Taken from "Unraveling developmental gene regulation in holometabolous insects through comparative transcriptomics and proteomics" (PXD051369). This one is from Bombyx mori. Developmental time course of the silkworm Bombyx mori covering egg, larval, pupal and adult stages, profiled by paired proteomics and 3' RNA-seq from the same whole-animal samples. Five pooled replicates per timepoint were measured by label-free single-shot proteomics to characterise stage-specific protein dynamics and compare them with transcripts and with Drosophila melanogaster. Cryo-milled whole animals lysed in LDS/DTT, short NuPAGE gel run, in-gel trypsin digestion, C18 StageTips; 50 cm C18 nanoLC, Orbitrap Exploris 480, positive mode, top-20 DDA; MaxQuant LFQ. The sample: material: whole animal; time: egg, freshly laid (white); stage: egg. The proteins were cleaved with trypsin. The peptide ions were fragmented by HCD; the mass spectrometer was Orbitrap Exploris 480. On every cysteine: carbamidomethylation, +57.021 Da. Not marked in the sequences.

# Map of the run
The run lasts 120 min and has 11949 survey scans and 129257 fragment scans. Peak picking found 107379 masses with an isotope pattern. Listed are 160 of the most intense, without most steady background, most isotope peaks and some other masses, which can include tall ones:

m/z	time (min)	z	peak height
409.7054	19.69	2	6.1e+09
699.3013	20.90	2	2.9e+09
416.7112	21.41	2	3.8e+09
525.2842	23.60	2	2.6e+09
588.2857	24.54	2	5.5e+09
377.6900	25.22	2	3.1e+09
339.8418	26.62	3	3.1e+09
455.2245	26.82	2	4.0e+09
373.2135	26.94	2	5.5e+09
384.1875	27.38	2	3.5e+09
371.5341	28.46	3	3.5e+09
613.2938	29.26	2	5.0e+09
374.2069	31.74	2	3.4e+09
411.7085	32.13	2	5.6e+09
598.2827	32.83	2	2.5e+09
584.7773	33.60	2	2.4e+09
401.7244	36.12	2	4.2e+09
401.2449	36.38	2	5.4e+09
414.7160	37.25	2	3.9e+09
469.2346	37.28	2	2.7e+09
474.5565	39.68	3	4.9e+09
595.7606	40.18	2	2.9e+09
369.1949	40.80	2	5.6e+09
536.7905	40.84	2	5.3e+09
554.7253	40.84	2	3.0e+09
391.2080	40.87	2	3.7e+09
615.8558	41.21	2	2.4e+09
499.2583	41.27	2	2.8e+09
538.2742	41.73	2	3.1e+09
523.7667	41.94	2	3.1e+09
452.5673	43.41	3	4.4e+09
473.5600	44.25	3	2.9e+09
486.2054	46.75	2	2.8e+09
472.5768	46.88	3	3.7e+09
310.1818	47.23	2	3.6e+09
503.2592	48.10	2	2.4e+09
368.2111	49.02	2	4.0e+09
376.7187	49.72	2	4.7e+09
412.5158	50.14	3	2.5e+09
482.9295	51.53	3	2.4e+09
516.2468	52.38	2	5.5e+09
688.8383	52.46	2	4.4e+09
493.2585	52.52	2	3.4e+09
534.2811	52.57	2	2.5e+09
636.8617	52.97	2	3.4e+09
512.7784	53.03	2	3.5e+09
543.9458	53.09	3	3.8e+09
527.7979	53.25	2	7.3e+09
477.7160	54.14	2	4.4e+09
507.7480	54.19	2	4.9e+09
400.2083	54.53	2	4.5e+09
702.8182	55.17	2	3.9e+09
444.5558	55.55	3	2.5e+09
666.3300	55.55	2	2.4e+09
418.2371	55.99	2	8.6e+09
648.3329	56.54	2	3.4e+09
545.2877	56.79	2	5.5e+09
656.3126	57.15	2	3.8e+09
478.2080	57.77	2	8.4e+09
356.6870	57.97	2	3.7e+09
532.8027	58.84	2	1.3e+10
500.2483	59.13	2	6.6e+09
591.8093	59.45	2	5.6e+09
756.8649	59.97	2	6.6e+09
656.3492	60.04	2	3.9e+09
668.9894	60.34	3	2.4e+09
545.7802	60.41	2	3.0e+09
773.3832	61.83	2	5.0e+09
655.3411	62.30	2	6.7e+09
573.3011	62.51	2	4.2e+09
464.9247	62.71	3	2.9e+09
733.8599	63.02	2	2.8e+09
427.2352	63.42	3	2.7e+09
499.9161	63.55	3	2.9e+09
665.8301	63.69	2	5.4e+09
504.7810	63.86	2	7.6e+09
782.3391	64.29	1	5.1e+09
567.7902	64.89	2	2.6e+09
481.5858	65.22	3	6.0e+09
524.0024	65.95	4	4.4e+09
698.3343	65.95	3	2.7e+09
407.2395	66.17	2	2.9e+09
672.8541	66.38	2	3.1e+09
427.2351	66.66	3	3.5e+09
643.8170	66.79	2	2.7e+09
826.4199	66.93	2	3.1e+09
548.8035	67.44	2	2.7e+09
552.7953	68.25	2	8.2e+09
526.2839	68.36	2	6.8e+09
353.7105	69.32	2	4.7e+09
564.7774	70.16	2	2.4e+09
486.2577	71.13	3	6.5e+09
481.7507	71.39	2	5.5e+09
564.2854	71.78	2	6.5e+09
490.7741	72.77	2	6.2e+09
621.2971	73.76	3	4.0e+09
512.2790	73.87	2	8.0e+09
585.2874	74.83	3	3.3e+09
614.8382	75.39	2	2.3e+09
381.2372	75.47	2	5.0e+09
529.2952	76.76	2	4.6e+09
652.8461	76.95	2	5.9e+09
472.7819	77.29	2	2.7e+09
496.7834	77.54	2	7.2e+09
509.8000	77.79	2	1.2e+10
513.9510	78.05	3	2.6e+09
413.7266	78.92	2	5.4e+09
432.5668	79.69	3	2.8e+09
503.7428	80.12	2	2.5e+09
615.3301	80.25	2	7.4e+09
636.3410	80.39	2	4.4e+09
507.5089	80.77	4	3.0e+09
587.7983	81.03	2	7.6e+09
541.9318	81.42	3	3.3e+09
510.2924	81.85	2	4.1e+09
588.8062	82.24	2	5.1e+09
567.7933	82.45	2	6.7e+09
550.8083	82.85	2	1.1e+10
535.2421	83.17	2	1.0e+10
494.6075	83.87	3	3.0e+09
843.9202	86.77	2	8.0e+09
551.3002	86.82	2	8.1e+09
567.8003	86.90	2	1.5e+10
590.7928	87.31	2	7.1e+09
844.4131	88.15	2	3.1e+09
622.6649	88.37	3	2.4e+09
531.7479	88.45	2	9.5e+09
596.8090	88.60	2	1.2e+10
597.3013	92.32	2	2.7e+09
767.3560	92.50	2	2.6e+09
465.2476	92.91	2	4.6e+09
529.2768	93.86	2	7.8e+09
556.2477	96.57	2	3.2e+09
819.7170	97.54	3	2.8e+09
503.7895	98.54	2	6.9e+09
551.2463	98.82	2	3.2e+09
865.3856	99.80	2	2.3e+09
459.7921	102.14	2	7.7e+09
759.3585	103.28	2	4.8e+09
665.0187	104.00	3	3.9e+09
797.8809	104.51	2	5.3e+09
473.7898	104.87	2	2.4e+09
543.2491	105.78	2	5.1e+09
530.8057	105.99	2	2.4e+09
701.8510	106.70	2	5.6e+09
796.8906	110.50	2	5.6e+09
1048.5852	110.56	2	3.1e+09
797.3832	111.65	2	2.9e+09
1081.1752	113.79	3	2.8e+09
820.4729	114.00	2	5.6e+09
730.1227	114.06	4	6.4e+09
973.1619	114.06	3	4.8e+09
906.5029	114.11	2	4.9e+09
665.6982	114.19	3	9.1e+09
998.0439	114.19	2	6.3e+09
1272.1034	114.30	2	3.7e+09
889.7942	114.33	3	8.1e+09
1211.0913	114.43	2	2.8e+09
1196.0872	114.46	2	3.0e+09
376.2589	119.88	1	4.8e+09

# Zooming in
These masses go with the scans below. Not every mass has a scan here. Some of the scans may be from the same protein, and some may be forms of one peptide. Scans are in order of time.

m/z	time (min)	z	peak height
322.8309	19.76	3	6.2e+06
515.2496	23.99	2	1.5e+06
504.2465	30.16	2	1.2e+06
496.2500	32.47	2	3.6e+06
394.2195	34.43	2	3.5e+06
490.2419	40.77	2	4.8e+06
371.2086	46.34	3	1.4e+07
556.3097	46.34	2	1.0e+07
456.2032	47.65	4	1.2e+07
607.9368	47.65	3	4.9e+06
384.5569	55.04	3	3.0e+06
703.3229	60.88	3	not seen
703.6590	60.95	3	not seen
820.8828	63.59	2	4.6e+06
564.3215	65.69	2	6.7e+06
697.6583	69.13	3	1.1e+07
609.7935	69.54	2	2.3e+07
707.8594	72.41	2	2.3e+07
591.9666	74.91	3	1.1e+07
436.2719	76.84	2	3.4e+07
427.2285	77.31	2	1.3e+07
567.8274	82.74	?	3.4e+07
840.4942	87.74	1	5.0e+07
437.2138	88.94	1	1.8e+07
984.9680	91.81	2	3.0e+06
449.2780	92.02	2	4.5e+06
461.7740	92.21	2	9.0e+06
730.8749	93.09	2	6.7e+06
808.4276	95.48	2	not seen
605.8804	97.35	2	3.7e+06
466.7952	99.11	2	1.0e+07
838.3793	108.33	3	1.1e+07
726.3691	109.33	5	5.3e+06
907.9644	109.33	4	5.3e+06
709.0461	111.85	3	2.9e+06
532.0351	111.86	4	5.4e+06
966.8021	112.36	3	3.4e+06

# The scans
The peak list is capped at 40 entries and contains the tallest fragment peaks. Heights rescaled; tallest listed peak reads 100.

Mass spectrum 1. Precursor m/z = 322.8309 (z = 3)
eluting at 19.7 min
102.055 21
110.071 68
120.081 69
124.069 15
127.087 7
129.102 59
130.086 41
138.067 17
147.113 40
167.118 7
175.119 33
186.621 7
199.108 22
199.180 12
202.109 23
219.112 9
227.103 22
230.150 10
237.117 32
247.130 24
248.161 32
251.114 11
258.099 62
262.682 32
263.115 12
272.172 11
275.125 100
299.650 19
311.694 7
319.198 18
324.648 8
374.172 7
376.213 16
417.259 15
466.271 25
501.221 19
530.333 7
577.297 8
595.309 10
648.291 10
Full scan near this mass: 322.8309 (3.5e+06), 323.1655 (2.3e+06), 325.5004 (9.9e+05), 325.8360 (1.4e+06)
Proposed sequence: HHPEFATK [very high]
From: Ubiquitin carboxyl-terminal hydrolase (A0A8R2AHL9)
Interpreted peaks: 275.125 = b2 | 120.081 = immonium F | 110.071 = immonium H | 129.102 = y1-18 | 130.086 = y1-17 | 147.113 = y1 | 248.161 = y2 | 466.271 = y4 | 247.130 = a2 | 199.108 = y5^3 | 227.103 = internal PE | 102.055 = immonium E | 501.221 = b4 | 319.198 = y3 | 138.067 = b2^2 | 251.114 = b4^2 | 230.150 = y2-18 | 648.291 = b5 | 595.309 = y5 | 219.112 = internal FA | 324.648 = b5^2 | 577.297 = y5-18 | 374.172 = internal PEF

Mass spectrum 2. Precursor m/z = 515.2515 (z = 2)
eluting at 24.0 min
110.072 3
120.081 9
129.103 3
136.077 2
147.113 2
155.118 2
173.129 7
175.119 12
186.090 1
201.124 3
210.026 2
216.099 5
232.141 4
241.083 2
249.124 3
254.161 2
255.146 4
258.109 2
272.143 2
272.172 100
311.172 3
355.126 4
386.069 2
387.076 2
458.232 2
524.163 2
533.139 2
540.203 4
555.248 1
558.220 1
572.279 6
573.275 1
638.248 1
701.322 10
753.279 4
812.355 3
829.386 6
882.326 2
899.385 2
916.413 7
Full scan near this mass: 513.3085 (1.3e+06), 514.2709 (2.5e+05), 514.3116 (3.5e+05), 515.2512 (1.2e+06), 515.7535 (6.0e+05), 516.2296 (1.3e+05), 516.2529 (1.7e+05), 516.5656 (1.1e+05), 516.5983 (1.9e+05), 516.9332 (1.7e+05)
Proposed sequence: LSQENADPR [very high]
From: Protein BCCIP homolog (A0A8R2R614)
Interpreted peaks: 272.172 = y2 | 175.119 = y1 | 701.322 = y6 | 916.413 = y8 | 173.129 = a2 | 829.386 = y7 | 572.279 = y5 | 216.099 = internal SQ | 255.146 = y2-17 | 311.172 = b3-18 | 201.124 = b2 | 812.355 = y7-17 | 258.109 = internal QE | 899.385 = y8-17 | 254.161 = y2-18

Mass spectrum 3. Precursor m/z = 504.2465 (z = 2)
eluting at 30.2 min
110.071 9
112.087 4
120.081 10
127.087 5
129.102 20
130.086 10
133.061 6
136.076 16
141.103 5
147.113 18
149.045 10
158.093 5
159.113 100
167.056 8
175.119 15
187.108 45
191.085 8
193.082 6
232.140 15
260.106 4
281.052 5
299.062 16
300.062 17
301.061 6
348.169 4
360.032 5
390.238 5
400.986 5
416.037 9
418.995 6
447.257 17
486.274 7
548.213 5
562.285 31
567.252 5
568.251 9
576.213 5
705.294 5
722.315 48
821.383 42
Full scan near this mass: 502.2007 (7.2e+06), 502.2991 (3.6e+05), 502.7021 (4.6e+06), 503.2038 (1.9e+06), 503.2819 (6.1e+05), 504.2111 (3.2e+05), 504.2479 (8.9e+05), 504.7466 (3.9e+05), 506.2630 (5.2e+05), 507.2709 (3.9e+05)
Proposed sequence: SVVCN(deam)GSGVK [very high]
From: Sodium-independent sulfate anion transporter (101746424, A0A8R2AQJ9)
Interpreted peaks: 159.113 = a2 | 722.315 = y7 | 187.108 = b2 | 821.383 = y8 | 562.285 = y6 | 129.102 = y1-18 | 147.113 = y1 | 447.257 = y5 | 130.086 = y1-17 | 705.294 = b7 | 390.238 = y4 | 260.106 = internal VC

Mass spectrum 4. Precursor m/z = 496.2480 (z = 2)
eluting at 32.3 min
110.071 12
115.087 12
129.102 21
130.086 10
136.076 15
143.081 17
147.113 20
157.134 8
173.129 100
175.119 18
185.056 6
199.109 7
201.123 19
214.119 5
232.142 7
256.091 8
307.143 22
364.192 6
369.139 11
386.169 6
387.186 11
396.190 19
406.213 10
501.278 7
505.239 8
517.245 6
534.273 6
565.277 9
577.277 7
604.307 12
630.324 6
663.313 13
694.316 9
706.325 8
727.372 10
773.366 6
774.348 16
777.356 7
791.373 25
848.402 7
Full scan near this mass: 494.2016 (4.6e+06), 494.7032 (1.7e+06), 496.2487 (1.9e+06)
Proposed sequence: SLQEQVCK [very high]
From: Trehalose-6-phosphate synthase (A0A8R2AHW0)
Interpreted peaks: 173.129 = a2 | 791.373 = y6 | 307.143 = y2 | 129.102 = y1-18 | 147.113 = y1 | 201.123 = b2 | 396.190 = y6^2 | 774.348 = y6-17 | 663.313 = y5 | 387.186 = y6-18^2 | 130.086 = y1-17 | 406.213 = y3 | 517.245 = y4-17 | 773.366 = y6-18 | 386.169 = internal QEQ | 534.273 = y4

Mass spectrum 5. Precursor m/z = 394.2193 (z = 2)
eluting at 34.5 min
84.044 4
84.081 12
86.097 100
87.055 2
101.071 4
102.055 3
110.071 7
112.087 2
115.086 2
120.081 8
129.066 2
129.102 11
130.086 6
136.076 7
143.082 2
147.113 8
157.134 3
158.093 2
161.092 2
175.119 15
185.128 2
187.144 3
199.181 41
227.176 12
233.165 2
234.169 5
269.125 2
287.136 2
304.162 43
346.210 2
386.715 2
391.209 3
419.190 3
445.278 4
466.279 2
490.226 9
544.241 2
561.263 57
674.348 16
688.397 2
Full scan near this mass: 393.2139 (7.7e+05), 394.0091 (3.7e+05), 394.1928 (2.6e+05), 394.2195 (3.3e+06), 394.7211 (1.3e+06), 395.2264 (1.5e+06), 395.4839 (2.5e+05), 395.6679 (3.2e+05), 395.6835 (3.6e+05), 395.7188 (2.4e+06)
Proposed sequence: LLAADER [very high]
From: Sodium-independent sulfate anion transporter (101746424, A0A8R2AQJ9)
Interpreted peaks: 86.097 = immonium L/I | 561.263 = y5 | 304.162 = y2 | 199.181 = a2 | 674.348 = y6 | 175.119 = y1 | 227.176 = b2 | 490.226 = y4 | 84.044 = immonium E-18 | 157.134 = internal LA-28 | 419.190 = y3 | 102.055 = immonium E | 158.093 = y1-17 | 143.082 = internal AA | 185.128 = internal LA | 112.087 = immonium R-17 | 287.136 = y2-17 | 115.086 = internal AA-28 | 544.241 = y5-17

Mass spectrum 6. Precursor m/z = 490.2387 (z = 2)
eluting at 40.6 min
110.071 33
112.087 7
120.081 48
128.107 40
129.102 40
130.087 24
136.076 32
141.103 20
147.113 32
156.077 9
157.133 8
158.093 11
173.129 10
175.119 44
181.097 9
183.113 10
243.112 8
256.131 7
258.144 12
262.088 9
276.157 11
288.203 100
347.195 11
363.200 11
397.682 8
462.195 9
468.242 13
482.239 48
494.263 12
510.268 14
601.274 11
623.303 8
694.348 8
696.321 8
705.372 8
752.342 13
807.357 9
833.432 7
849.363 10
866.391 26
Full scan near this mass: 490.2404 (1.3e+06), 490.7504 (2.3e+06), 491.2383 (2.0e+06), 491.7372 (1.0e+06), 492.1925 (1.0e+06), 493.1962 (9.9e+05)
Proposed sequence: INEEFAEK [very high]
From: Trehalose-6-phosphate synthase (A0A8R2AHW0)
Interpreted peaks: 120.081 = immonium F | 129.102 = y1-18 | 147.113 = y1 | 866.391 = y7 | 130.087 = y1-17 | 752.342 = y6 | 494.263 = y4 | 258.144 = y2-18 | 276.157 = y2 | 347.195 = y3 | 849.363 = y7-17 | 623.303 = y5

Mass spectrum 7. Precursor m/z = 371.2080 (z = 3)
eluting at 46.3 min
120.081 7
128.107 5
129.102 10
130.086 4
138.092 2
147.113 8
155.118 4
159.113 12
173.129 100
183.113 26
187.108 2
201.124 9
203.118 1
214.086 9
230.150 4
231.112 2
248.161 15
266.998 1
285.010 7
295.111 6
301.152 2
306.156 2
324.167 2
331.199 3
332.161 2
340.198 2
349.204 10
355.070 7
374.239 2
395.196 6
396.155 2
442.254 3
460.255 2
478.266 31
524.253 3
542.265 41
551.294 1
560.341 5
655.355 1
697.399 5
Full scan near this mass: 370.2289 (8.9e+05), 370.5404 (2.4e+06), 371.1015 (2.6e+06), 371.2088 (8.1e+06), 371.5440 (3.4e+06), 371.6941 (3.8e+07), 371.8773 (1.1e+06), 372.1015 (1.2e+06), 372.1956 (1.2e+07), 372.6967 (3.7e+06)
Proposed sequence: EVSVHSVNLK [high]
From: Ubiquitin carboxyl-terminal hydrolase (A0A8R2AHL9)
Interpreted peaks: 349.204 = y6^2 | 129.102 = y1-18 | 201.124 = a2 | 147.113 = y1 | 560.341 = y5 | 697.399 = y6 | 130.086 = y1-17 | 442.254 = y8^2 | 340.198 = y6-18^2 | 374.239 = y3

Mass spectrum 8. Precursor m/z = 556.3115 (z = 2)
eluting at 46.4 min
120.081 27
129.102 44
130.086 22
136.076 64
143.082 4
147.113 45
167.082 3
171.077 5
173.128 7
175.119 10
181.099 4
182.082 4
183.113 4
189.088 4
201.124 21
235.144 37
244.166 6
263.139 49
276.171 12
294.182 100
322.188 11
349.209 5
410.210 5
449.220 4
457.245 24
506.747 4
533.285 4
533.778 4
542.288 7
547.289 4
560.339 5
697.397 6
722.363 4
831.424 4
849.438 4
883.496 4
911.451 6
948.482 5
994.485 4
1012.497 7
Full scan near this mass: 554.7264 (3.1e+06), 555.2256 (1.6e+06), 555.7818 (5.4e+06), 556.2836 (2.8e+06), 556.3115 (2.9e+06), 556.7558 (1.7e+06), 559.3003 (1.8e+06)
Same neutral mass as scan 7, at another charge and at about the same time. Recurring here: that scan's y1, y5 and y6.
Proposed sequence: EVSVHSVNLK [high]
From: Ubiquitin carboxyl-terminal hydrolase (A0A8R2AHL9)
Interpreted peaks: 147.113 = y1 | 129.102 = y1-18 | 130.086 = y1-17 | 201.124 = a2 | 697.397 = y6 | 948.482 = b9-17 | 560.339 = y5 | 883.496 = y8

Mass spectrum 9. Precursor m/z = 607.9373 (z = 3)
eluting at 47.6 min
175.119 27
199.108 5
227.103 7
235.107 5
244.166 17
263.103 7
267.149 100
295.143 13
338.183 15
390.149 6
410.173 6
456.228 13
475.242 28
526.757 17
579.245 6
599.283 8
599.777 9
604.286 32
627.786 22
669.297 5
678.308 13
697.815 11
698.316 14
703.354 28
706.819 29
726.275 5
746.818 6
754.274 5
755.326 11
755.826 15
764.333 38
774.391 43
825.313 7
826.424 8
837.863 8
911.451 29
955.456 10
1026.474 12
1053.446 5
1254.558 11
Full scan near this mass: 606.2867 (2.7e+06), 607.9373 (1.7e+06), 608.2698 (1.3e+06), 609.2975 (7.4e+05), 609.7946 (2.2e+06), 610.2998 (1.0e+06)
Proposed sequence: FFDGTGGNDHAVEHYR [very high]
From: Ubiquitin carboxyl-terminal hydrolase (A0A8R2AHL9)
Interpreted peaks: 267.149 = a2 | 774.391 = y6 | 764.333 = y14^2 | 604.286 = y4 | 706.819 = y13^2 | 911.451 = y7 | 703.354 = y5 | 475.242 = y3 | 175.119 = y1 | 627.786 = y11^2 | 755.826 = y14-17^2 | 338.183 = y2 | 698.316 = y13-18^2 13C | 456.228 = y7^2 | 295.143 = b2 | 678.308 = y12^2 | 1026.474 = y8 | 697.815 = y13-18^2 | 1254.558 = y11 | 755.326 = y14-18^2 | 837.863 = y15^2 | 263.103 = internal FD | 410.173 = b3 | 235.107 = internal FD-28 | 669.297 = y12-18^2

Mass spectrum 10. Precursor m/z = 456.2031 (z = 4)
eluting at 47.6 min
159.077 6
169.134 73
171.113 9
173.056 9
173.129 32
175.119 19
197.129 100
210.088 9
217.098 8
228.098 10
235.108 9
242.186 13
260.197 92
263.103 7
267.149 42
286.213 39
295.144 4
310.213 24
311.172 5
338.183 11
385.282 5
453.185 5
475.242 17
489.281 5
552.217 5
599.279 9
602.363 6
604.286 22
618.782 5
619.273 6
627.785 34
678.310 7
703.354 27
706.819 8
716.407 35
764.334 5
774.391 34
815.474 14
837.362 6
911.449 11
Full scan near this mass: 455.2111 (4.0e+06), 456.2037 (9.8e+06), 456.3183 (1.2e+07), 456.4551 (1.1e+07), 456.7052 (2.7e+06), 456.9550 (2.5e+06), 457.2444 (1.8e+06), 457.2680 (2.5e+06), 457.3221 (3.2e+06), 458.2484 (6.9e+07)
Same neutral mass as scan 9, in a different charge state and at about the same time. The peaks in common include scan 9's y4, y5, y6, y7, y11^2, y12^2, y13^2 and y14^2.
Proposed sequence: FFDGTGGNDHAVEHYR [very high]
From: Ubiquitin carboxyl-terminal hydrolase (A0A8R2AHL9)
Interpreted peaks: 267.149 = a2 | 774.391 = y6 | 627.785 = y11^2 | 703.354 = y5 | 604.286 = y4 | 175.119 = y1 | 475.242 = y3 | 338.183 = y2 | 911.449 = y7 | 599.279 = y10^2 | 706.819 = y13^2 | 678.310 = y12^2 | 619.273 = y11-17^2 | 764.334 = y14^2 | 618.782 = y11-18^2 | 295.144 = b2

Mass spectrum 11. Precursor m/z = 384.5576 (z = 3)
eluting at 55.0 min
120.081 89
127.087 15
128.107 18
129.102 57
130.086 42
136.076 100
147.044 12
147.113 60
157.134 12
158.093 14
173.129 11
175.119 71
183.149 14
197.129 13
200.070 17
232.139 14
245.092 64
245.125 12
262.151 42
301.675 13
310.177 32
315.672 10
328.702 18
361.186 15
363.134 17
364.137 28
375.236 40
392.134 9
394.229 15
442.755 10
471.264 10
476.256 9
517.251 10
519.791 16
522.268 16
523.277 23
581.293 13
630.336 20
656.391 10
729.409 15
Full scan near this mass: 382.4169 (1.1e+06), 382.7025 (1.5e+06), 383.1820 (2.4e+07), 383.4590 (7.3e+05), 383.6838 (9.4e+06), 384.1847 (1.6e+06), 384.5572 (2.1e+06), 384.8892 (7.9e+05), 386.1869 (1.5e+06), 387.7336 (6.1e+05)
Proposed sequence: LPGPHQLVYK [very high]
From: Ubiquitin carboxyl-terminal hydrolase (A0A8R2AHL9)
Interpreted peaks: 136.076 = immonium Y | 147.113 = y1 | 129.102 = y1-18 | 130.086 = y1-17 | 310.177 = y2 | 630.336 = b6 | 519.791 = y9^2 | 394.229 = y6^2 | 183.149 = a2 | 315.672 = b6^2 | 471.264 = y8^2 | 442.755 = y7^2 | 517.251 = internal PGPHQ

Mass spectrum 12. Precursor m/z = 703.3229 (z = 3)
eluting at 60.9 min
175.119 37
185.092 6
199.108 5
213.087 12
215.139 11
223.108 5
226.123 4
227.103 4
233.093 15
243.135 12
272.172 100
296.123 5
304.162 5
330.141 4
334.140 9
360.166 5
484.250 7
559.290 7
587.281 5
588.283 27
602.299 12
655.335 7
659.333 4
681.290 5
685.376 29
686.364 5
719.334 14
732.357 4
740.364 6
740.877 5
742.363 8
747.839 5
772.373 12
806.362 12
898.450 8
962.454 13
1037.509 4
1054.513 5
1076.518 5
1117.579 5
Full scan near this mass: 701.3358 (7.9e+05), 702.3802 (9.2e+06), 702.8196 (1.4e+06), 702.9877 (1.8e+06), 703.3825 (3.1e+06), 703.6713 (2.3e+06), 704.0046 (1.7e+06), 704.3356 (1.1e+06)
Proposed sequence: YSTPDPEGGQLGVSPHM(ox)YR picked at isotope +1 [moderate]; or YSTPDPEGGQLGVSPH(ox)MYR picked at isotope +1 [very low]; or YSTPDPEGGQLGVSP(ox)HMYR picked at isotope +1 [very low]
From: Ubiquitin carboxyl-terminal hydrolase (A0A8R2AHL9)
Interpreted peaks for the first candidate: 175.119 = y1 | 233.093 = b2-18 | 719.334 = y5 | 962.454 = y8 | 772.373 = y14^2 | 806.362 = y6 | 602.299 = y10^2 | 334.140 = b3-18 | 742.363 = y6-64 | 898.450 = y8-64 | 655.335 = y5-64 | 360.166 = y5^2 | 223.108 = a2 | 659.333 = y12^2

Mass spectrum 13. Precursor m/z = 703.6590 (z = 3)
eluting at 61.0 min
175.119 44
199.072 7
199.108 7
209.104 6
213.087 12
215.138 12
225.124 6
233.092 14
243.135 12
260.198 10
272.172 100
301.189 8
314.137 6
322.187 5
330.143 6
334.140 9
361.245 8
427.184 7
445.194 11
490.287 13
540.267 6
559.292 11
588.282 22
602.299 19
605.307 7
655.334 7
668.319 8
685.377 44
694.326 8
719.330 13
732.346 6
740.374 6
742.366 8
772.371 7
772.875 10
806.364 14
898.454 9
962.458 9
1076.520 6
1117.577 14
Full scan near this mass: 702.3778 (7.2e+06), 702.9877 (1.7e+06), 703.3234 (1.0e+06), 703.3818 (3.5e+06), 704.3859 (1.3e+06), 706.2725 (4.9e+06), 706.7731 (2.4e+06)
Proposed sequence: YSTPDPEGGQLGVSPHM(ox)YR picked at isotope +2 [moderate]; or YSTPDPEGGQLGVSPH(ox)MYR picked at isotope +2 [very low]; or YSTPDPEGGQLGVSP(ox)HMYR picked at isotope +2 [very low]
From: Ubiquitin carboxyl-terminal hydrolase (A0A8R2AHL9)
Interpreted peaks for the first candidate: 175.119 = y1 | 602.299 = y10^2 | 233.092 = b2-18 | 806.364 = y6 | 719.330 = y5 | 772.875 = y14^2 13C | 334.140 = b3-18 | 962.458 = y8 | 898.454 = y8-64 | 742.366 = y6-64 | 772.371 = y14^2 | 655.334 = y5-64 | 740.374 = y14-64^2 | 314.137 = internal TPD

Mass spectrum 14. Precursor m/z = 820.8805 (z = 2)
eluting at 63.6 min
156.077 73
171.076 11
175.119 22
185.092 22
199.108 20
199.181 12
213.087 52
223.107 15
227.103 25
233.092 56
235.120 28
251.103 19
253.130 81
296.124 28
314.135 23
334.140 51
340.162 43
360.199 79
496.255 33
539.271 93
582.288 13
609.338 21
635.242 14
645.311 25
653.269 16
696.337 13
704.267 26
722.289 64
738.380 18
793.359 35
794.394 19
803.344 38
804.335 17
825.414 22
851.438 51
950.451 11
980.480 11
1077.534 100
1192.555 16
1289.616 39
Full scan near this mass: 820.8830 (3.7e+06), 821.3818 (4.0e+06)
Proposed sequence: YSTPDPEGGQLGVSPH [very high]
From: Ubiquitin carboxyl-terminal hydrolase (A0A8R2AHL9)
Interpreted peaks: 1077.534 = y11 | 539.271 = y11^2 | 253.130 = y2 | 156.077 = y1 | 233.092 = b2-18 | 213.087 = internal PD | 851.438 = y9 | 334.140 = b3-18 | 340.162 = y3 | 1289.616 = y13 | 496.255 = y5 | 296.124 = internal TPD-18 | 235.120 = y2-18 | 645.311 = y13^2 | 227.103 = internal PE | 314.135 = internal TPD | 185.092 = internal SP | 609.338 = y6 | 199.108 = internal TP | 251.103 = b2 | 1192.555 = y12 | 223.107 = a2 | 582.288 = internal PEGGQL | 980.480 = y10

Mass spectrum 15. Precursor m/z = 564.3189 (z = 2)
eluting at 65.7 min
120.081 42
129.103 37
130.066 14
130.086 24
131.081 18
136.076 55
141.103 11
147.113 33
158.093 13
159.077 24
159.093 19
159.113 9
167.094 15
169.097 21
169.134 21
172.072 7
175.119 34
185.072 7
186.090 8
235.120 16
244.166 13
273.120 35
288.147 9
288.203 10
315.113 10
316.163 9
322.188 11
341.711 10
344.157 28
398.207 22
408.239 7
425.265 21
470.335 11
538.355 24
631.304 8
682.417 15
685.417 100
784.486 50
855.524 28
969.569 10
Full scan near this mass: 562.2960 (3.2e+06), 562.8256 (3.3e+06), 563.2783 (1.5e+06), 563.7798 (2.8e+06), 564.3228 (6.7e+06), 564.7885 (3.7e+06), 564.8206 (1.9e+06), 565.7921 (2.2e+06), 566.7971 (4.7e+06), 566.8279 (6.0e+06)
Proposed sequence: TGNAVFLHIR [very high]
From: Ubiquitin carboxyl-terminal hydrolase (A0A8R2AHL9)
Interpreted peaks: 685.417 = y5 | 784.486 = y6 | 120.081 = immonium F | 273.120 = b3 | 175.119 = y1 | 855.524 = y7 | 344.157 = b4 | 159.077 = b2 | 425.265 = y3 | 131.081 = a2 | 158.093 = y1-17 | 288.203 = y2 | 969.569 = y8 | 316.163 = a4 | 186.090 = internal NA | 408.239 = y3-17 | 172.072 = internal GN

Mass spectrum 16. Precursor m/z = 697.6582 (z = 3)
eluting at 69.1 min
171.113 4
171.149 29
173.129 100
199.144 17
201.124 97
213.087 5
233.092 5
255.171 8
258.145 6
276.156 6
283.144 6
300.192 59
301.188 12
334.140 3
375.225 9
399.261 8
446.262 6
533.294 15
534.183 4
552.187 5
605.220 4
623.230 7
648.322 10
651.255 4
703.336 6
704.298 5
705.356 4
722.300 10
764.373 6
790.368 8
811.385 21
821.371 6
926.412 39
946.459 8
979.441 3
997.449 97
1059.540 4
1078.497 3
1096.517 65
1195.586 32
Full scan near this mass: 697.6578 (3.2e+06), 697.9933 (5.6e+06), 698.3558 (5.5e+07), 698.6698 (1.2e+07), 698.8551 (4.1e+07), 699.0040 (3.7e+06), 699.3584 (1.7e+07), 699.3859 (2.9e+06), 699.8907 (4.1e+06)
Against scan 14, the neutral mass is about 450.21 Da heavier. Shifted by that mass, divided by the ion's charge: scan 14's y2 to 703.336 (y5 here), y3 to 790.368 (y6 here), y5 to 946.459 (y8 here), y6 to 1059.540 (y9 here), y11^2 to 764.373 (y14^2 here).
Proposed sequence: YSTPDPEGGQLGVSPHMYR [high]
From: Ubiquitin carboxyl-terminal hydrolase (A0A8R2AHL9)
Interpreted peaks: 946.459 = y8 | 790.368 = y6 | 703.336 = y5 | 764.373 = y14^2 | 233.092 = b2-18 | 1059.540 = y9 | 334.140 = b3-18

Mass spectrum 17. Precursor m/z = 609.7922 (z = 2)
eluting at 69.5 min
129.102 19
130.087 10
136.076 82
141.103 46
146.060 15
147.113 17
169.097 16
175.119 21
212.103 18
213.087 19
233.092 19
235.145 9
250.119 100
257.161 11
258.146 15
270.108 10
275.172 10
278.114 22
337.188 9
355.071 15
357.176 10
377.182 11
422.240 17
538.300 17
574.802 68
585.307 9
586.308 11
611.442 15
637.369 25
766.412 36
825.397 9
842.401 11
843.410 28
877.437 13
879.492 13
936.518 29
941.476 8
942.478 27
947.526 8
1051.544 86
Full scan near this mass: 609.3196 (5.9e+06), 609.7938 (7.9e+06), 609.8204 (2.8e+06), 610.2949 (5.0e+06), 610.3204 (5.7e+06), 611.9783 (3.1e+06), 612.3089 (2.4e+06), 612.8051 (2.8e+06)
Proposed sequence: NYVEQYFQK [very high]
From: Ubiquitin carboxyl-terminal hydrolase (A0A8R2AHL9)
Interpreted peaks: 250.119 = a2 | 136.076 = immonium Y | 278.114 = b2 | 129.102 = y1-18 | 147.113 = y1 | 422.240 = y3 | 258.146 = y2-17 | 257.161 = y2-18 | 377.182 = b3 | 842.401 = y6 | 275.172 = y2 | 357.176 = internal VEQ | 130.087 = y1-17 | 585.307 = y4 | 941.476 = y7

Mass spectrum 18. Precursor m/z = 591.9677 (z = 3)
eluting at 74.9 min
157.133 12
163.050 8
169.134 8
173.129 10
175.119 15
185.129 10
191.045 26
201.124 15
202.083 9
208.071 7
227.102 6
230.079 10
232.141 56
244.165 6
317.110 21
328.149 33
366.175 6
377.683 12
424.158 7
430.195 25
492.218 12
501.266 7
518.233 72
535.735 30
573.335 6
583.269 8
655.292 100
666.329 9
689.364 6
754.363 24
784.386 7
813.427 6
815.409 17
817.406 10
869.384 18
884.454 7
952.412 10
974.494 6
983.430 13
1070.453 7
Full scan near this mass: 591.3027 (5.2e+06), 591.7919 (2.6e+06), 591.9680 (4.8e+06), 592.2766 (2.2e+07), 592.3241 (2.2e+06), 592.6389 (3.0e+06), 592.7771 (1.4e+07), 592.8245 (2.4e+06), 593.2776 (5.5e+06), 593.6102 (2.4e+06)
Proposed sequence: LAIGVEGGFDPECGKPK [low]
From: Ubiquitin carboxyl-terminal hydrolase (A0A8R2AHL9), if the peptide is right
Interpreted peaks: 815.409 = y7 | 157.133 = a2 | 185.129 = b2 | 244.165 = y2

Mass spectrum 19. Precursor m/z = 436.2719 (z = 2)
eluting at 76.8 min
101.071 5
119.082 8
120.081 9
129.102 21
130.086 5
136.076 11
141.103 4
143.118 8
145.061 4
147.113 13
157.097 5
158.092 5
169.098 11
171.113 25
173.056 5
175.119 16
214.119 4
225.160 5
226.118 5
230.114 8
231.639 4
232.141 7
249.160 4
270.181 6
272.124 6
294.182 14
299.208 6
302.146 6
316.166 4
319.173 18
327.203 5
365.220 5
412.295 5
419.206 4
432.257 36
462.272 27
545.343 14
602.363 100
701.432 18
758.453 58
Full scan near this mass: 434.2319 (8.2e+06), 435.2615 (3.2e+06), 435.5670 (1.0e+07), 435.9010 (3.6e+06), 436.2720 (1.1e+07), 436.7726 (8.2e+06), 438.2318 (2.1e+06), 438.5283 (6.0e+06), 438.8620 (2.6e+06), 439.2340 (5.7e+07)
Proposed sequence: LGVGLLSGR [very high]
From: Ubiquitin carboxyl-terminal hydrolase (A0A8R2AHL9)
Interpreted peaks: 602.363 = y6 | 758.453 = y8 | 432.257 = y4 | 171.113 = b2 | 129.102 = internal GV-28 | 701.432 = y7 | 319.173 = y3 | 175.119 = y1 | 545.343 = y5 | 143.118 = a2 | 232.141 = y2 | 302.146 = y3-17 | 299.208 = a4 | 270.181 = b3 | 158.092 = y1-17 | 157.097 = internal GV | 327.203 = b4 | 214.119 = internal GVG | 145.061 = internal SG

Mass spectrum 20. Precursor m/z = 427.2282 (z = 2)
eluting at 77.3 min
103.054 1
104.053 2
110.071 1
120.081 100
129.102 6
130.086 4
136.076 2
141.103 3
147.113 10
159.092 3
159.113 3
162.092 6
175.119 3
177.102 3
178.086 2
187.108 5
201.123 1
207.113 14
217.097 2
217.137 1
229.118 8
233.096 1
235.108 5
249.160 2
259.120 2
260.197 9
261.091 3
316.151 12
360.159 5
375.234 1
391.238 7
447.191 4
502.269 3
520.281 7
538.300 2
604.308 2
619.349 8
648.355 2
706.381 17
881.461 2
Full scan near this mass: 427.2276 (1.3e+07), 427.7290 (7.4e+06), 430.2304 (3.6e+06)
Proposed sequence: FSVEMLK [very high]
From: Sodium-independent sulfate anion transporter (101746424, A0A8R2AQJ9)
Interpreted peaks: 120.081 = immonium F | 706.381 = y6 | 207.113 = a2 | 316.151 = internal SVE | 147.113 = y1 | 260.197 = y2 | 619.349 = y5 | 229.118 = internal VE | 520.281 = y4 | 391.238 = y3 | 129.102 = y1-18 | 360.159 = internal VEM | 235.108 = b2 | 187.108 = internal SV | 447.191 = internal SVEM | 130.086 = y1-17 | 159.113 = internal SV-28 | 261.091 = internal EM | 502.269 = y4-18 | 217.097 = b2-18 | 104.053 = immonium M | 201.123 = internal VE-28 | 233.096 = internal EM-28

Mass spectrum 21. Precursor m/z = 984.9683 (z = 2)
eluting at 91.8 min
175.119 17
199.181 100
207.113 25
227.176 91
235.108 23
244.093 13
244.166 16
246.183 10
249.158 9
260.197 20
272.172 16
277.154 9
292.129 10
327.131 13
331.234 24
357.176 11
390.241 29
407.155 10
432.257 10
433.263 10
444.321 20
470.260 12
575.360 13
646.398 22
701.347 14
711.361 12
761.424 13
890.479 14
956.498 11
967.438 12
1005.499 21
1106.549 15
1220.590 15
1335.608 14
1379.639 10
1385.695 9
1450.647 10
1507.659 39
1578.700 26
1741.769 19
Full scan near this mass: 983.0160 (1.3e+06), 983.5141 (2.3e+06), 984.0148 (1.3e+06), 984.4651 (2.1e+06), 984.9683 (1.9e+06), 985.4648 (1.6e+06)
Proposed sequence: IIYAGDDNTDEDAMLALK picked at isotope +1 [very high]
From: Trehalose-6-phosphate synthase (A0A8R2AHW0)
Interpreted peaks: 199.181 = a2 | 227.176 = b2 | 1507.659 = y14 | 390.241 = b3 | 1578.700 = y15 | 207.113 = internal YA-28 | 331.234 = y3 | 235.108 = internal YA | 646.398 = y6 | 1005.499 = y9 | 260.197 = y2 | 444.321 = y4 | 1741.769 = y16 | 1220.590 = y11 | 1106.549 = y10 | 1335.608 = y12 | 890.479 = y8 | 244.093 = internal AGD | 761.424 = y7 | 575.360 = y5 | 292.129 = internal YAG | 1450.647 = y13 | 407.155 = internal YAGD | 277.154 = internal IY

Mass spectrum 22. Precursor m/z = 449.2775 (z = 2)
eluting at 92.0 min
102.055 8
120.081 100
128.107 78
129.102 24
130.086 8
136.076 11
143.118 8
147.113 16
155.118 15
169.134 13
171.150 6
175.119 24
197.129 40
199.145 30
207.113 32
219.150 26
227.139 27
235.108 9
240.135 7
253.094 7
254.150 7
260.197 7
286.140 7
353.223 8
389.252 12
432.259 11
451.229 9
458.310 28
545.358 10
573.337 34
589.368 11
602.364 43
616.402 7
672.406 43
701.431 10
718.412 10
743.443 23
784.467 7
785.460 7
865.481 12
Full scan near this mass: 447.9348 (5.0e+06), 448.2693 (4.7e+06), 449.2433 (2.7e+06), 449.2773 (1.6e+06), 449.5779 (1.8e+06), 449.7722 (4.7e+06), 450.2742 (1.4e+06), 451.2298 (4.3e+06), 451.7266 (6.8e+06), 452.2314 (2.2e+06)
Compared with scan 19, the neutral mass is about 26.01 Da heavier. Recurring here: scan 19's y1, y4, y6 and y7. Moved by the same mass: scan 19's b2 to 197.129, b4 to 353.223.
Proposed sequence: (+26)-LGVGLLSGR [moderate]
From: Ubiquitin carboxyl-terminal hydrolase (A0A8R2AHL9), if the peptide is right
Interpreted peaks: 602.364 = y6 | 197.129 = b2 | 175.119 = y1 | 169.134 = a2 | 432.259 = y4 | 701.431 = y7 | 353.223 = b4

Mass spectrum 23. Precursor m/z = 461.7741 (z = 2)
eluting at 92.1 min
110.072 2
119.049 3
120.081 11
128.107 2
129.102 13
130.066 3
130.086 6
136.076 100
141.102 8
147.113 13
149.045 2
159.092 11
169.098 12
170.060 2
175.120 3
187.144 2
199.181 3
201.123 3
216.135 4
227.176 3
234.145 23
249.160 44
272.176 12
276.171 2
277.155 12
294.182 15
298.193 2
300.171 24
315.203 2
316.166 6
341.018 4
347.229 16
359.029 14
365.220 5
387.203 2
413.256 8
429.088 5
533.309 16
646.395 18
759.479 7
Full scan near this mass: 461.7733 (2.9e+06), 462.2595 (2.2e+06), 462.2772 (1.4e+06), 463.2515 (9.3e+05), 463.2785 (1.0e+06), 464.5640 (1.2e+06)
Proposed sequence: YLIWISK [very high]
From: Protein BCCIP homolog (A0A8R2R614)
Interpreted peaks: 136.076 = immonium Y | 249.160 = a2 | 300.171 = internal IW | 234.145 = y2 | 646.395 = y5 | 347.229 = y3 | 533.309 = y4 | 129.102 = y1-18 | 147.113 = y1 | 272.176 = internal IW-28 | 277.155 = b2 | 159.092 = immonium W | 413.256 = internal LIW | 759.479 = y6 | 130.086 = y1-17 | 216.135 = y2-18 | 227.176 = internal LI | 199.181 = internal LI-28 | 201.123 = internal IS | 387.203 = internal WIS

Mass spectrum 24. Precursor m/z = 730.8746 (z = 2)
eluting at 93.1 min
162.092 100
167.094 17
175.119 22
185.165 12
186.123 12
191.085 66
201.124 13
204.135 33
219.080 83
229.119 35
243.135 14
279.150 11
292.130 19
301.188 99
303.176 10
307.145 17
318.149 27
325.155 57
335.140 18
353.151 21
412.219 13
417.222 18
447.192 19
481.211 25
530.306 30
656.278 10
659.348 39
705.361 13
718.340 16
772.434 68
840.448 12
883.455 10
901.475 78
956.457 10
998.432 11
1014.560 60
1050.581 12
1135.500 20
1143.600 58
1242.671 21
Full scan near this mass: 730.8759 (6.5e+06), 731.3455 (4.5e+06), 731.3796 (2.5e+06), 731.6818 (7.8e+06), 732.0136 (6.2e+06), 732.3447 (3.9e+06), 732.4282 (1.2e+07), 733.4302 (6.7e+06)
Proposed sequence: SMVELELELNQR [very high]
From: Ubiquitin carboxyl-terminal hydrolase (A0A8R2AHL9)
Interpreted peaks: 219.080 = b2 | 901.475 = y7 | 772.434 = y6 | 191.085 = a2 | 1014.560 = y8 | 1143.600 = y9 | 659.348 = y5 | 229.119 = internal VE | 530.306 = y4 | 318.149 = b3 | 175.119 = y1 | 1242.671 = y10 | 447.192 = b4 | 417.222 = y3 | 243.135 = internal EL | 201.124 = internal VE-28 | 303.176 = y2

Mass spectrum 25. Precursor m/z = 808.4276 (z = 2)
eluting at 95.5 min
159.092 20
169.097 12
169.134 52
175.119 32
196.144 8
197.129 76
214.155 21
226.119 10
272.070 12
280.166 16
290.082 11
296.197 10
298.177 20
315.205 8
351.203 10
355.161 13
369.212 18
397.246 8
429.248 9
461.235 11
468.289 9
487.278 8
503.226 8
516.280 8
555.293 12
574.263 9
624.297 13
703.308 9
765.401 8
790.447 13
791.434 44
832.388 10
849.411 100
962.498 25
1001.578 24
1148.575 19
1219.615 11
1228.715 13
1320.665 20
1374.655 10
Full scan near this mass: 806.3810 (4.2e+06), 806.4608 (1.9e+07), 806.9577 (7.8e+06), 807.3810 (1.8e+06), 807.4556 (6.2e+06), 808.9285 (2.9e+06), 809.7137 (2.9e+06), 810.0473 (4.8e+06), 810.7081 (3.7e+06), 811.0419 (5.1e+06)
Proposed sequence: VPVTAWLPQYNAEK [very high]
From: Sodium-independent sulfate anion transporter (101746424, A0A8R2AQJ9)
Interpreted peaks: 849.411 = y7 | 197.129 = b2 | 169.134 = a2 | 962.498 = y8 | 298.177 = internal PVT | 159.092 = immonium W | 1320.665 = y11 | 1148.575 = y9 | 369.212 = internal PVTA | 280.166 = internal PVT-18 | 624.297 = y5 | 555.293 = internal PVTAW | 461.235 = y4 | 1219.615 = y10 | 226.119 = internal PQ | 296.197 = b3 | 832.388 = y7-17 | 703.308 = internal PQYNAE | 574.263 = internal PQYNA | 503.226 = internal PQYN | 397.246 = b4

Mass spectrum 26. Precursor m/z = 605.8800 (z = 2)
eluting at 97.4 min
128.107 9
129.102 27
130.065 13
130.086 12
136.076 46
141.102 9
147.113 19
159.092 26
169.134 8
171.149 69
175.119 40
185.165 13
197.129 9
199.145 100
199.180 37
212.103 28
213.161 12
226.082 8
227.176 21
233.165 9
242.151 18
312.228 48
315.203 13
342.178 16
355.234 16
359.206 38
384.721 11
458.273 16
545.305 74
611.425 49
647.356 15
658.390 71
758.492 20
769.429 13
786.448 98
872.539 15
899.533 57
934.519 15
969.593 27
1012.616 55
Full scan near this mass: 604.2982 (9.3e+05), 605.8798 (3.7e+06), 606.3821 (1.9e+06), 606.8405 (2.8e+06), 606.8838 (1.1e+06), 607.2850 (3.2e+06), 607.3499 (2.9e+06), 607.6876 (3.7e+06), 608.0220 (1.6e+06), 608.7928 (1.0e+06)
Proposed sequence: VVLLQISVPSR [very high]
From: Trehalose-6-phosphate synthase (A0A8R2AHW0)
Interpreted peaks: 199.145 = b2 | 786.448 = y7 | 545.305 = y5 | 658.390 = y6 | 171.149 = a2 | 899.533 = y8 | 1012.616 = y9 | 312.228 = b3 | 175.119 = y1 | 359.206 = y3 | 199.180 = internal LL-28 | 227.176 = internal LL | 242.151 = internal LQ | 342.178 = y3-17 | 355.234 = internal LLQ | 458.273 = y4 | 769.429 = y7-17 | 185.165 = internal VL-28 | 213.161 = internal VL | 384.721 = y7-18^2 | 197.129 = internal VP | 169.134 = internal VP-28
Probable co-eluting peptide: ENPNFPILIR, 2+, precursor 606.84. Ions: 611.425 = y5 | 758.492 = y6 | 872.539 = y7 | 969.593 = y8

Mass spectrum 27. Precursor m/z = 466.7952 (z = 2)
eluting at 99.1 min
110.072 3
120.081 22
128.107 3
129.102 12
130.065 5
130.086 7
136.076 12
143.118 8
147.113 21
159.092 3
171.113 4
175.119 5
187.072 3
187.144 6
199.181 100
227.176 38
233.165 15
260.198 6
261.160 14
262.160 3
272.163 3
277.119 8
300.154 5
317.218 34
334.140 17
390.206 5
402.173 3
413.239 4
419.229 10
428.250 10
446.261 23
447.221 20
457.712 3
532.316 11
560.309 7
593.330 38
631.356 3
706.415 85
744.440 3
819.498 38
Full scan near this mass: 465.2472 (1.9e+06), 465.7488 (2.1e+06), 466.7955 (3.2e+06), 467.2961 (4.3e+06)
Proposed sequence: ILLFEGIK [very high]
From: Protein BCCIP homolog (A0A8R2R614)
Interpreted peaks: 199.181 = a2 | 706.415 = y6 | 819.498 = y7 | 593.330 = y5 | 227.176 = b2 | 317.218 = y3 | 446.261 = y4 | 120.081 = immonium F | 147.113 = y1 | 447.221 = internal LFEG | 334.140 = internal FEG | 233.165 = internal LF-28 | 261.160 = internal LF | 129.102 = y1-18 | 428.250 = y4-18 | 143.118 = internal GI-28 | 277.119 = internal FE | 130.086 = y1-17 | 260.198 = y2 | 390.206 = internal LFE | 300.154 = internal EGI | 171.113 = internal GI | 187.072 = internal EG

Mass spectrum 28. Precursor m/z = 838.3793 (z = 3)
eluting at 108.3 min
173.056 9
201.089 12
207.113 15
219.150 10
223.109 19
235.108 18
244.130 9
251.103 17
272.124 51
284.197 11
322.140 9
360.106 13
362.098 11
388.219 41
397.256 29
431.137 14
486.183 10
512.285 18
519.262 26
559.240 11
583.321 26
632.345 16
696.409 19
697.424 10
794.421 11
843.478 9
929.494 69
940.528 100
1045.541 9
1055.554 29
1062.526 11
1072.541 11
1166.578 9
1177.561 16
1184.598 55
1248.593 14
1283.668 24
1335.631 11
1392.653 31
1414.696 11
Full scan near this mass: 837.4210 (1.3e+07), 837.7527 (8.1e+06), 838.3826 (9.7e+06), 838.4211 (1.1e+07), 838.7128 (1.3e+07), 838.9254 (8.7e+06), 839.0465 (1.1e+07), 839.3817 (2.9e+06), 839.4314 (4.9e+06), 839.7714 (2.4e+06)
Proposed sequence: GDVFSYAEDDMVEDPFLADHLK [very high]
From: Ubiquitin carboxyl-terminal hydrolase (A0A8R2AHL9)
Interpreted peaks: 940.528 = y8 | 1184.598 = y10 | 272.124 = b3 | 1055.554 = y9 | 397.256 = y3 | 583.321 = y5 | 1283.668 = y11 | 696.409 = y6 | 223.109 = internal SY-28 | 512.285 = y4 | 235.108 = internal FS | 251.103 = internal SY | 207.113 = internal FS-28 | 360.106 = internal EDD | 201.089 = internal AE | 1414.696 = y12 | 322.140 = internal SYA | 244.130 = a3 | 843.478 = y7 | 1166.578 = y10-18 | 173.056 = b2

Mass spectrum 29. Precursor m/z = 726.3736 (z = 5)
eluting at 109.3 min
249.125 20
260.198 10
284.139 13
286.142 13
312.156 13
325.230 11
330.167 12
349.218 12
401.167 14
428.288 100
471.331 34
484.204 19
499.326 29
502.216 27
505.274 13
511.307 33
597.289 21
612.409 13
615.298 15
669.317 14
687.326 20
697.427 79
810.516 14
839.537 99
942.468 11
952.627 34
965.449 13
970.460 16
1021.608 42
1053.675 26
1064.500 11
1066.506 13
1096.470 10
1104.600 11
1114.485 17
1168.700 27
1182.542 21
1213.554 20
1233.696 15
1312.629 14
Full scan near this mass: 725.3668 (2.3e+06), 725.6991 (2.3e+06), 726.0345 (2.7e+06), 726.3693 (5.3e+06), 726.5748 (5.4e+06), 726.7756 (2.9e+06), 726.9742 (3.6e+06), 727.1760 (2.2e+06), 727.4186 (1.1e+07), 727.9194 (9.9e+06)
Proposed sequence: FTYTDHYSVVVLPGFHTFPWPDPNLPEPVKK [high]
From: Ubiquitin carboxyl-terminal hydrolase (A0A8R2AHL9)
Interpreted peaks: 697.427 = y6 | 1021.608 = y9 | 471.331 = y4 | 511.307 = y9^2 | 687.326 = internal PGFHTF | 1213.554 = b10 | 249.125 = b2 | 1114.485 = b9 | 1233.696 = y11 | 1312.629 = b11 | 810.516 = y7 | 349.218 = y6^2 | 1096.470 = b9-18

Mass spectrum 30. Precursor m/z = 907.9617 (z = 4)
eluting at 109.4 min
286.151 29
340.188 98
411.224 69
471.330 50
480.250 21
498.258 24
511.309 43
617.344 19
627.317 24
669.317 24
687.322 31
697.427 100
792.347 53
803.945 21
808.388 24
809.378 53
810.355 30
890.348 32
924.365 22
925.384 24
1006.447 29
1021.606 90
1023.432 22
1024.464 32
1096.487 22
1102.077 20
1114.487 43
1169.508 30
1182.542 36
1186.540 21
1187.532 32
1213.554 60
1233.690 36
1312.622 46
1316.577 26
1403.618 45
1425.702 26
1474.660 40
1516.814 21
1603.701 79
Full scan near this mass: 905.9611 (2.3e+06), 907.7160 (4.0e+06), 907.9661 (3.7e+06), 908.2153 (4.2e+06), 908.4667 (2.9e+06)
Proposed sequence: FTYTDHYSVVVLPGFHTFPWPDPNLPEPVKK picked at isotope +1 [high]
From: Ubiquitin carboxyl-terminal hydrolase (A0A8R2AHL9)
Interpreted peaks: 697.427 = y6 | 340.188 = internal LPE | 1021.606 = y9 | 1213.554 = b10 | 471.330 = y4 | 1312.622 = b11 | 511.309 = y9^2 | 1114.487 = b9 | 1233.690 = y11 | 687.322 = internal PGFHTF | 1425.702 = b12 | 1096.487 = b9-18 | 1516.814 = y13 | 1102.077 = y19^2 | 617.344 = y11^2

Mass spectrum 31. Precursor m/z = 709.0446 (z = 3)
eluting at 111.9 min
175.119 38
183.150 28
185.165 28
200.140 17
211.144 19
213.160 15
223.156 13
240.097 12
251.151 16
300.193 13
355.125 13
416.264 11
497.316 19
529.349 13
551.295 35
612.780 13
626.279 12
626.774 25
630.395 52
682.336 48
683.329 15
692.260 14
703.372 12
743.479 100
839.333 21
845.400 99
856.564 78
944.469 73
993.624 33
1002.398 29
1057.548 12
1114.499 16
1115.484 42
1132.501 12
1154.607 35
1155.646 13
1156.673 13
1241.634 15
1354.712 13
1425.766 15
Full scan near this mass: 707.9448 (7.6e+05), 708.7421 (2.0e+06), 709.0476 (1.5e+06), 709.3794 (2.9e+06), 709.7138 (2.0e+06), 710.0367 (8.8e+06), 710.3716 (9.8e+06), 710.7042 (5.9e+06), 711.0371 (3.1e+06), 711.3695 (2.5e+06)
Proposed sequence: QQDAHEFYLHLLTLLQR [high]
From: Ubiquitin carboxyl-terminal hydrolase (A0A8R2AHL9)
Interpreted peaks: 743.479 = y6 | 856.564 = y7 | 630.395 = y5 | 1115.484 = b9-17 | 175.119 = y1 | 993.624 = y8 | 1002.398 = b8-17 | 626.774 = b10-17^2 | 839.333 = b7-17 | 497.316 = y8^2 | 251.151 = internal LH | 1114.499 = b9-18 | 692.260 = b6-17 | 223.156 = internal LH-28 | 529.349 = y4 | 355.125 = b3-17 | 703.372 = precursor-17^3 | 240.097 = b2-17 | 626.279 = b10-18^2 | 1132.501 = b9 | 416.264 = y3

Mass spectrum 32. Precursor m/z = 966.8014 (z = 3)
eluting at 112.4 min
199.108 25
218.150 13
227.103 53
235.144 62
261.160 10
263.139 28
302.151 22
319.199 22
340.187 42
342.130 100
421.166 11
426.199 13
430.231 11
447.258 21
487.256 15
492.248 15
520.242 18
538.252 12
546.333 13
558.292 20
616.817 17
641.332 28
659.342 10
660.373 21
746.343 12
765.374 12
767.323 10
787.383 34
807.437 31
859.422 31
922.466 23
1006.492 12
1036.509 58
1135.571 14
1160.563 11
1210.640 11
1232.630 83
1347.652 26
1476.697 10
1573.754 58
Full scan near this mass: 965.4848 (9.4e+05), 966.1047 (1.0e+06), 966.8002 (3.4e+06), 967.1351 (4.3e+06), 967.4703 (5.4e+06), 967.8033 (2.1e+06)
Proposed sequence: YVEGAPEIFATFPEDPVNDFNVQTAK [very high]
From: Ubiquitin carboxyl-terminal hydrolase (A0A8R2AHL9)
Interpreted peaks: 342.130 = internal PED | 1232.630 = y11 | 235.144 = a2 | 1573.754 = y14 | 1036.509 = y9 | 227.103 = internal PE | 340.187 = internal PEI | 787.383 = y14^2 | 859.422 = b8 | 807.437 = y7 | 263.139 = b2 | 1347.652 = y12 | 199.108 = internal PE-28 | 922.466 = y8 | 319.199 = y3 | 447.258 = y4 | 660.373 = y6 | 558.292 = internal PEIFA | 520.242 = b5 | 616.817 = y11^2 | 487.256 = internal PEIF | 492.248 = a5 | 1135.571 = y10 | 426.199 = internal DPVN | 218.150 = y2 | 746.343 = b7 | 1006.492 = b9 | 538.252 = internal PEDPV | 1160.563 = b11-18 | 430.231 = y4-17 | 659.342 = internal PEIFAT | 1476.697 = y13 | 261.160 = internal IF

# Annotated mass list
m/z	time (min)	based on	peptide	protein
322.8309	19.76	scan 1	HHPEFATK	Ubiquitin carboxyl-terminal hydrolase (A0A8R2AHL9)
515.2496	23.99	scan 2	LSQENADPR	Protein BCCIP homolog (A0A8R2R614)
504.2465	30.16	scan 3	SVVCN(deam)GSGVK	Sodium-independent sulfate anion transporter (A0A8R2AQJ9)
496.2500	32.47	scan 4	SLQEQVCK	Trehalose-6-phosphate synthase (A0A8R2AHW0)
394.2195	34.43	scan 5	LLAADER	Sodium-independent sulfate anion transporter (A0A8R2AQJ9)
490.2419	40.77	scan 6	INEEFAEK	Trehalose-6-phosphate synthase (A0A8R2AHW0)
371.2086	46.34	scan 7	EVSVHSVNLK	Ubiquitin carboxyl-terminal hydrolase (A0A8R2AHL9)
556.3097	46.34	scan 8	EVSVHSVNLK	Ubiquitin carboxyl-terminal hydrolase (A0A8R2AHL9)
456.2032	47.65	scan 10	FFDGTGGNDHAVEHYR	Ubiquitin carboxyl-terminal hydrolase (A0A8R2AHL9)
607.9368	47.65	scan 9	FFDGTGGNDHAVEHYR	Ubiquitin carboxyl-terminal hydrolase (A0A8R2AHL9)
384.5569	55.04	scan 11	LPGPHQLVYK	Ubiquitin carboxyl-terminal hydrolase (A0A8R2AHL9)
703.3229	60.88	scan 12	YSTPDPEGGQLGVSPHM(ox)YR picked at isotope +1 (site uncertain)	Ubiquitin carboxyl-terminal hydrolase (A0A8R2AHL9)
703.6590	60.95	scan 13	YSTPDPEGGQLGVSPHM(ox)YR picked at isotope +2 (site uncertain)	Ubiquitin carboxyl-terminal hydrolase (A0A8R2AHL9)
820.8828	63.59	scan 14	YSTPDPEGGQLGVSPH	Ubiquitin carboxyl-terminal hydrolase (A0A8R2AHL9)
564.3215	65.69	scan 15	TGNAVFLHIR	Ubiquitin carboxyl-terminal hydrolase (A0A8R2AHL9)
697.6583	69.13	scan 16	YSTPDPEGGQLGVSPHMYR	Ubiquitin carboxyl-terminal hydrolase (A0A8R2AHL9)
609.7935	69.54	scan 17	NYVEQYFQK	Ubiquitin carboxyl-terminal hydrolase (A0A8R2AHL9)
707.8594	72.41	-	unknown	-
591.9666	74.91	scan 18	LAIGVEGGFDPECGKPK (uncertain)	Ubiquitin carboxyl-terminal hydrolase (A0A8R2AHL9), if the peptide is right
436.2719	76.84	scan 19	LGVGLLSGR	Ubiquitin carboxyl-terminal hydrolase (A0A8R2AHL9)
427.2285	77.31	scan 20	FSVEMLK	Sodium-independent sulfate anion transporter (A0A8R2AQJ9)
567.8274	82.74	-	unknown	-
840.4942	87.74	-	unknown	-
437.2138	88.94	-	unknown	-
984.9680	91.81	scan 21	IIYAGDDNTDEDAMLALK picked at isotope +1	Trehalose-6-phosphate synthase (A0A8R2AHW0)
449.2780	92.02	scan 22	(+26)-LGVGLLSGR (uncertain)	Ubiquitin carboxyl-terminal hydrolase (A0A8R2AHL9), if the peptide is right
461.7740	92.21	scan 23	YLIWISK	Protein BCCIP homolog (A0A8R2R614)
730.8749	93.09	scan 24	SMVELELELNQR	Ubiquitin carboxyl-terminal hydrolase (A0A8R2AHL9)
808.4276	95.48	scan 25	VPVTAWLPQYNAEK	Sodium-independent sulfate anion transporter (A0A8R2AQJ9)
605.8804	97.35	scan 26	VVLLQISVPSR	Trehalose-6-phosphate synthase (A0A8R2AHW0)
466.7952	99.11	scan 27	ILLFEGIK	Protein BCCIP homolog (A0A8R2R614)
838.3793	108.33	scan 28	GDVFSYAEDDMVEDPFLADHLK	Ubiquitin carboxyl-terminal hydrolase (A0A8R2AHL9)
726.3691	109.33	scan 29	FTYTDHYSVVVLPGFHTFPWPDPNLPEPVKK	Ubiquitin carboxyl-terminal hydrolase (A0A8R2AHL9)
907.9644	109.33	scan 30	FTYTDHYSVVVLPGFHTFPWPDPNLPEPVKK picked at isotope +1	Ubiquitin carboxyl-terminal hydrolase (A0A8R2AHL9)
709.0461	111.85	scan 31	QQDAHEFYLHLLTLLQR	Ubiquitin carboxyl-terminal hydrolase (A0A8R2AHL9)
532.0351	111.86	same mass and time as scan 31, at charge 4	QQDAHEFYLHLLTLLQR	Ubiquitin carboxyl-terminal hydrolase (A0A8R2AHL9)
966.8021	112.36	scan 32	YVEGAPEIFATFPEDPVNDFNVQTAK	Ubiquitin carboxyl-terminal hydrolase (A0A8R2AHL9)

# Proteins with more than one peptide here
- Scans 1, 7, 8, 9, 10, 11, 12, 13, 14, 15, 16, 17, 19, 24, 28, 29, 30, 31 and 32: 14 peptides of Ubiquitin carboxyl-terminal hydrolase (A0A8R2AHL9). These scans cover residues 16-25, 54-72, 112-142, 172-181, 220-235, 254-275, 290-301, 352-405, 411-418 and 420-436 of its 801 residues. Scans 18 and 22 may belong here too.
- Scans 2, 23 and 27: 3 peptides of Protein BCCIP homolog (A0A8R2R614). These scans cover residues 139-147, 204-210 and 264-271 of its 286 residues.
- Scans 3, 5, 20 and 25: 4 peptides of Sodium-independent sulfate anion transporter (101746424, A0A8R2AQJ9). These scans cover residues 54-67, 389-398, 496-502 and 607-613 of its 624 residues.
- Scans 4, 6, 21 and 26: 4 peptides of Trehalose-6-phosphate synthase (A0A8R2AHW0). These scans cover residues 146-153, 337-347, 631-638 and 719-736 of its 829 residues.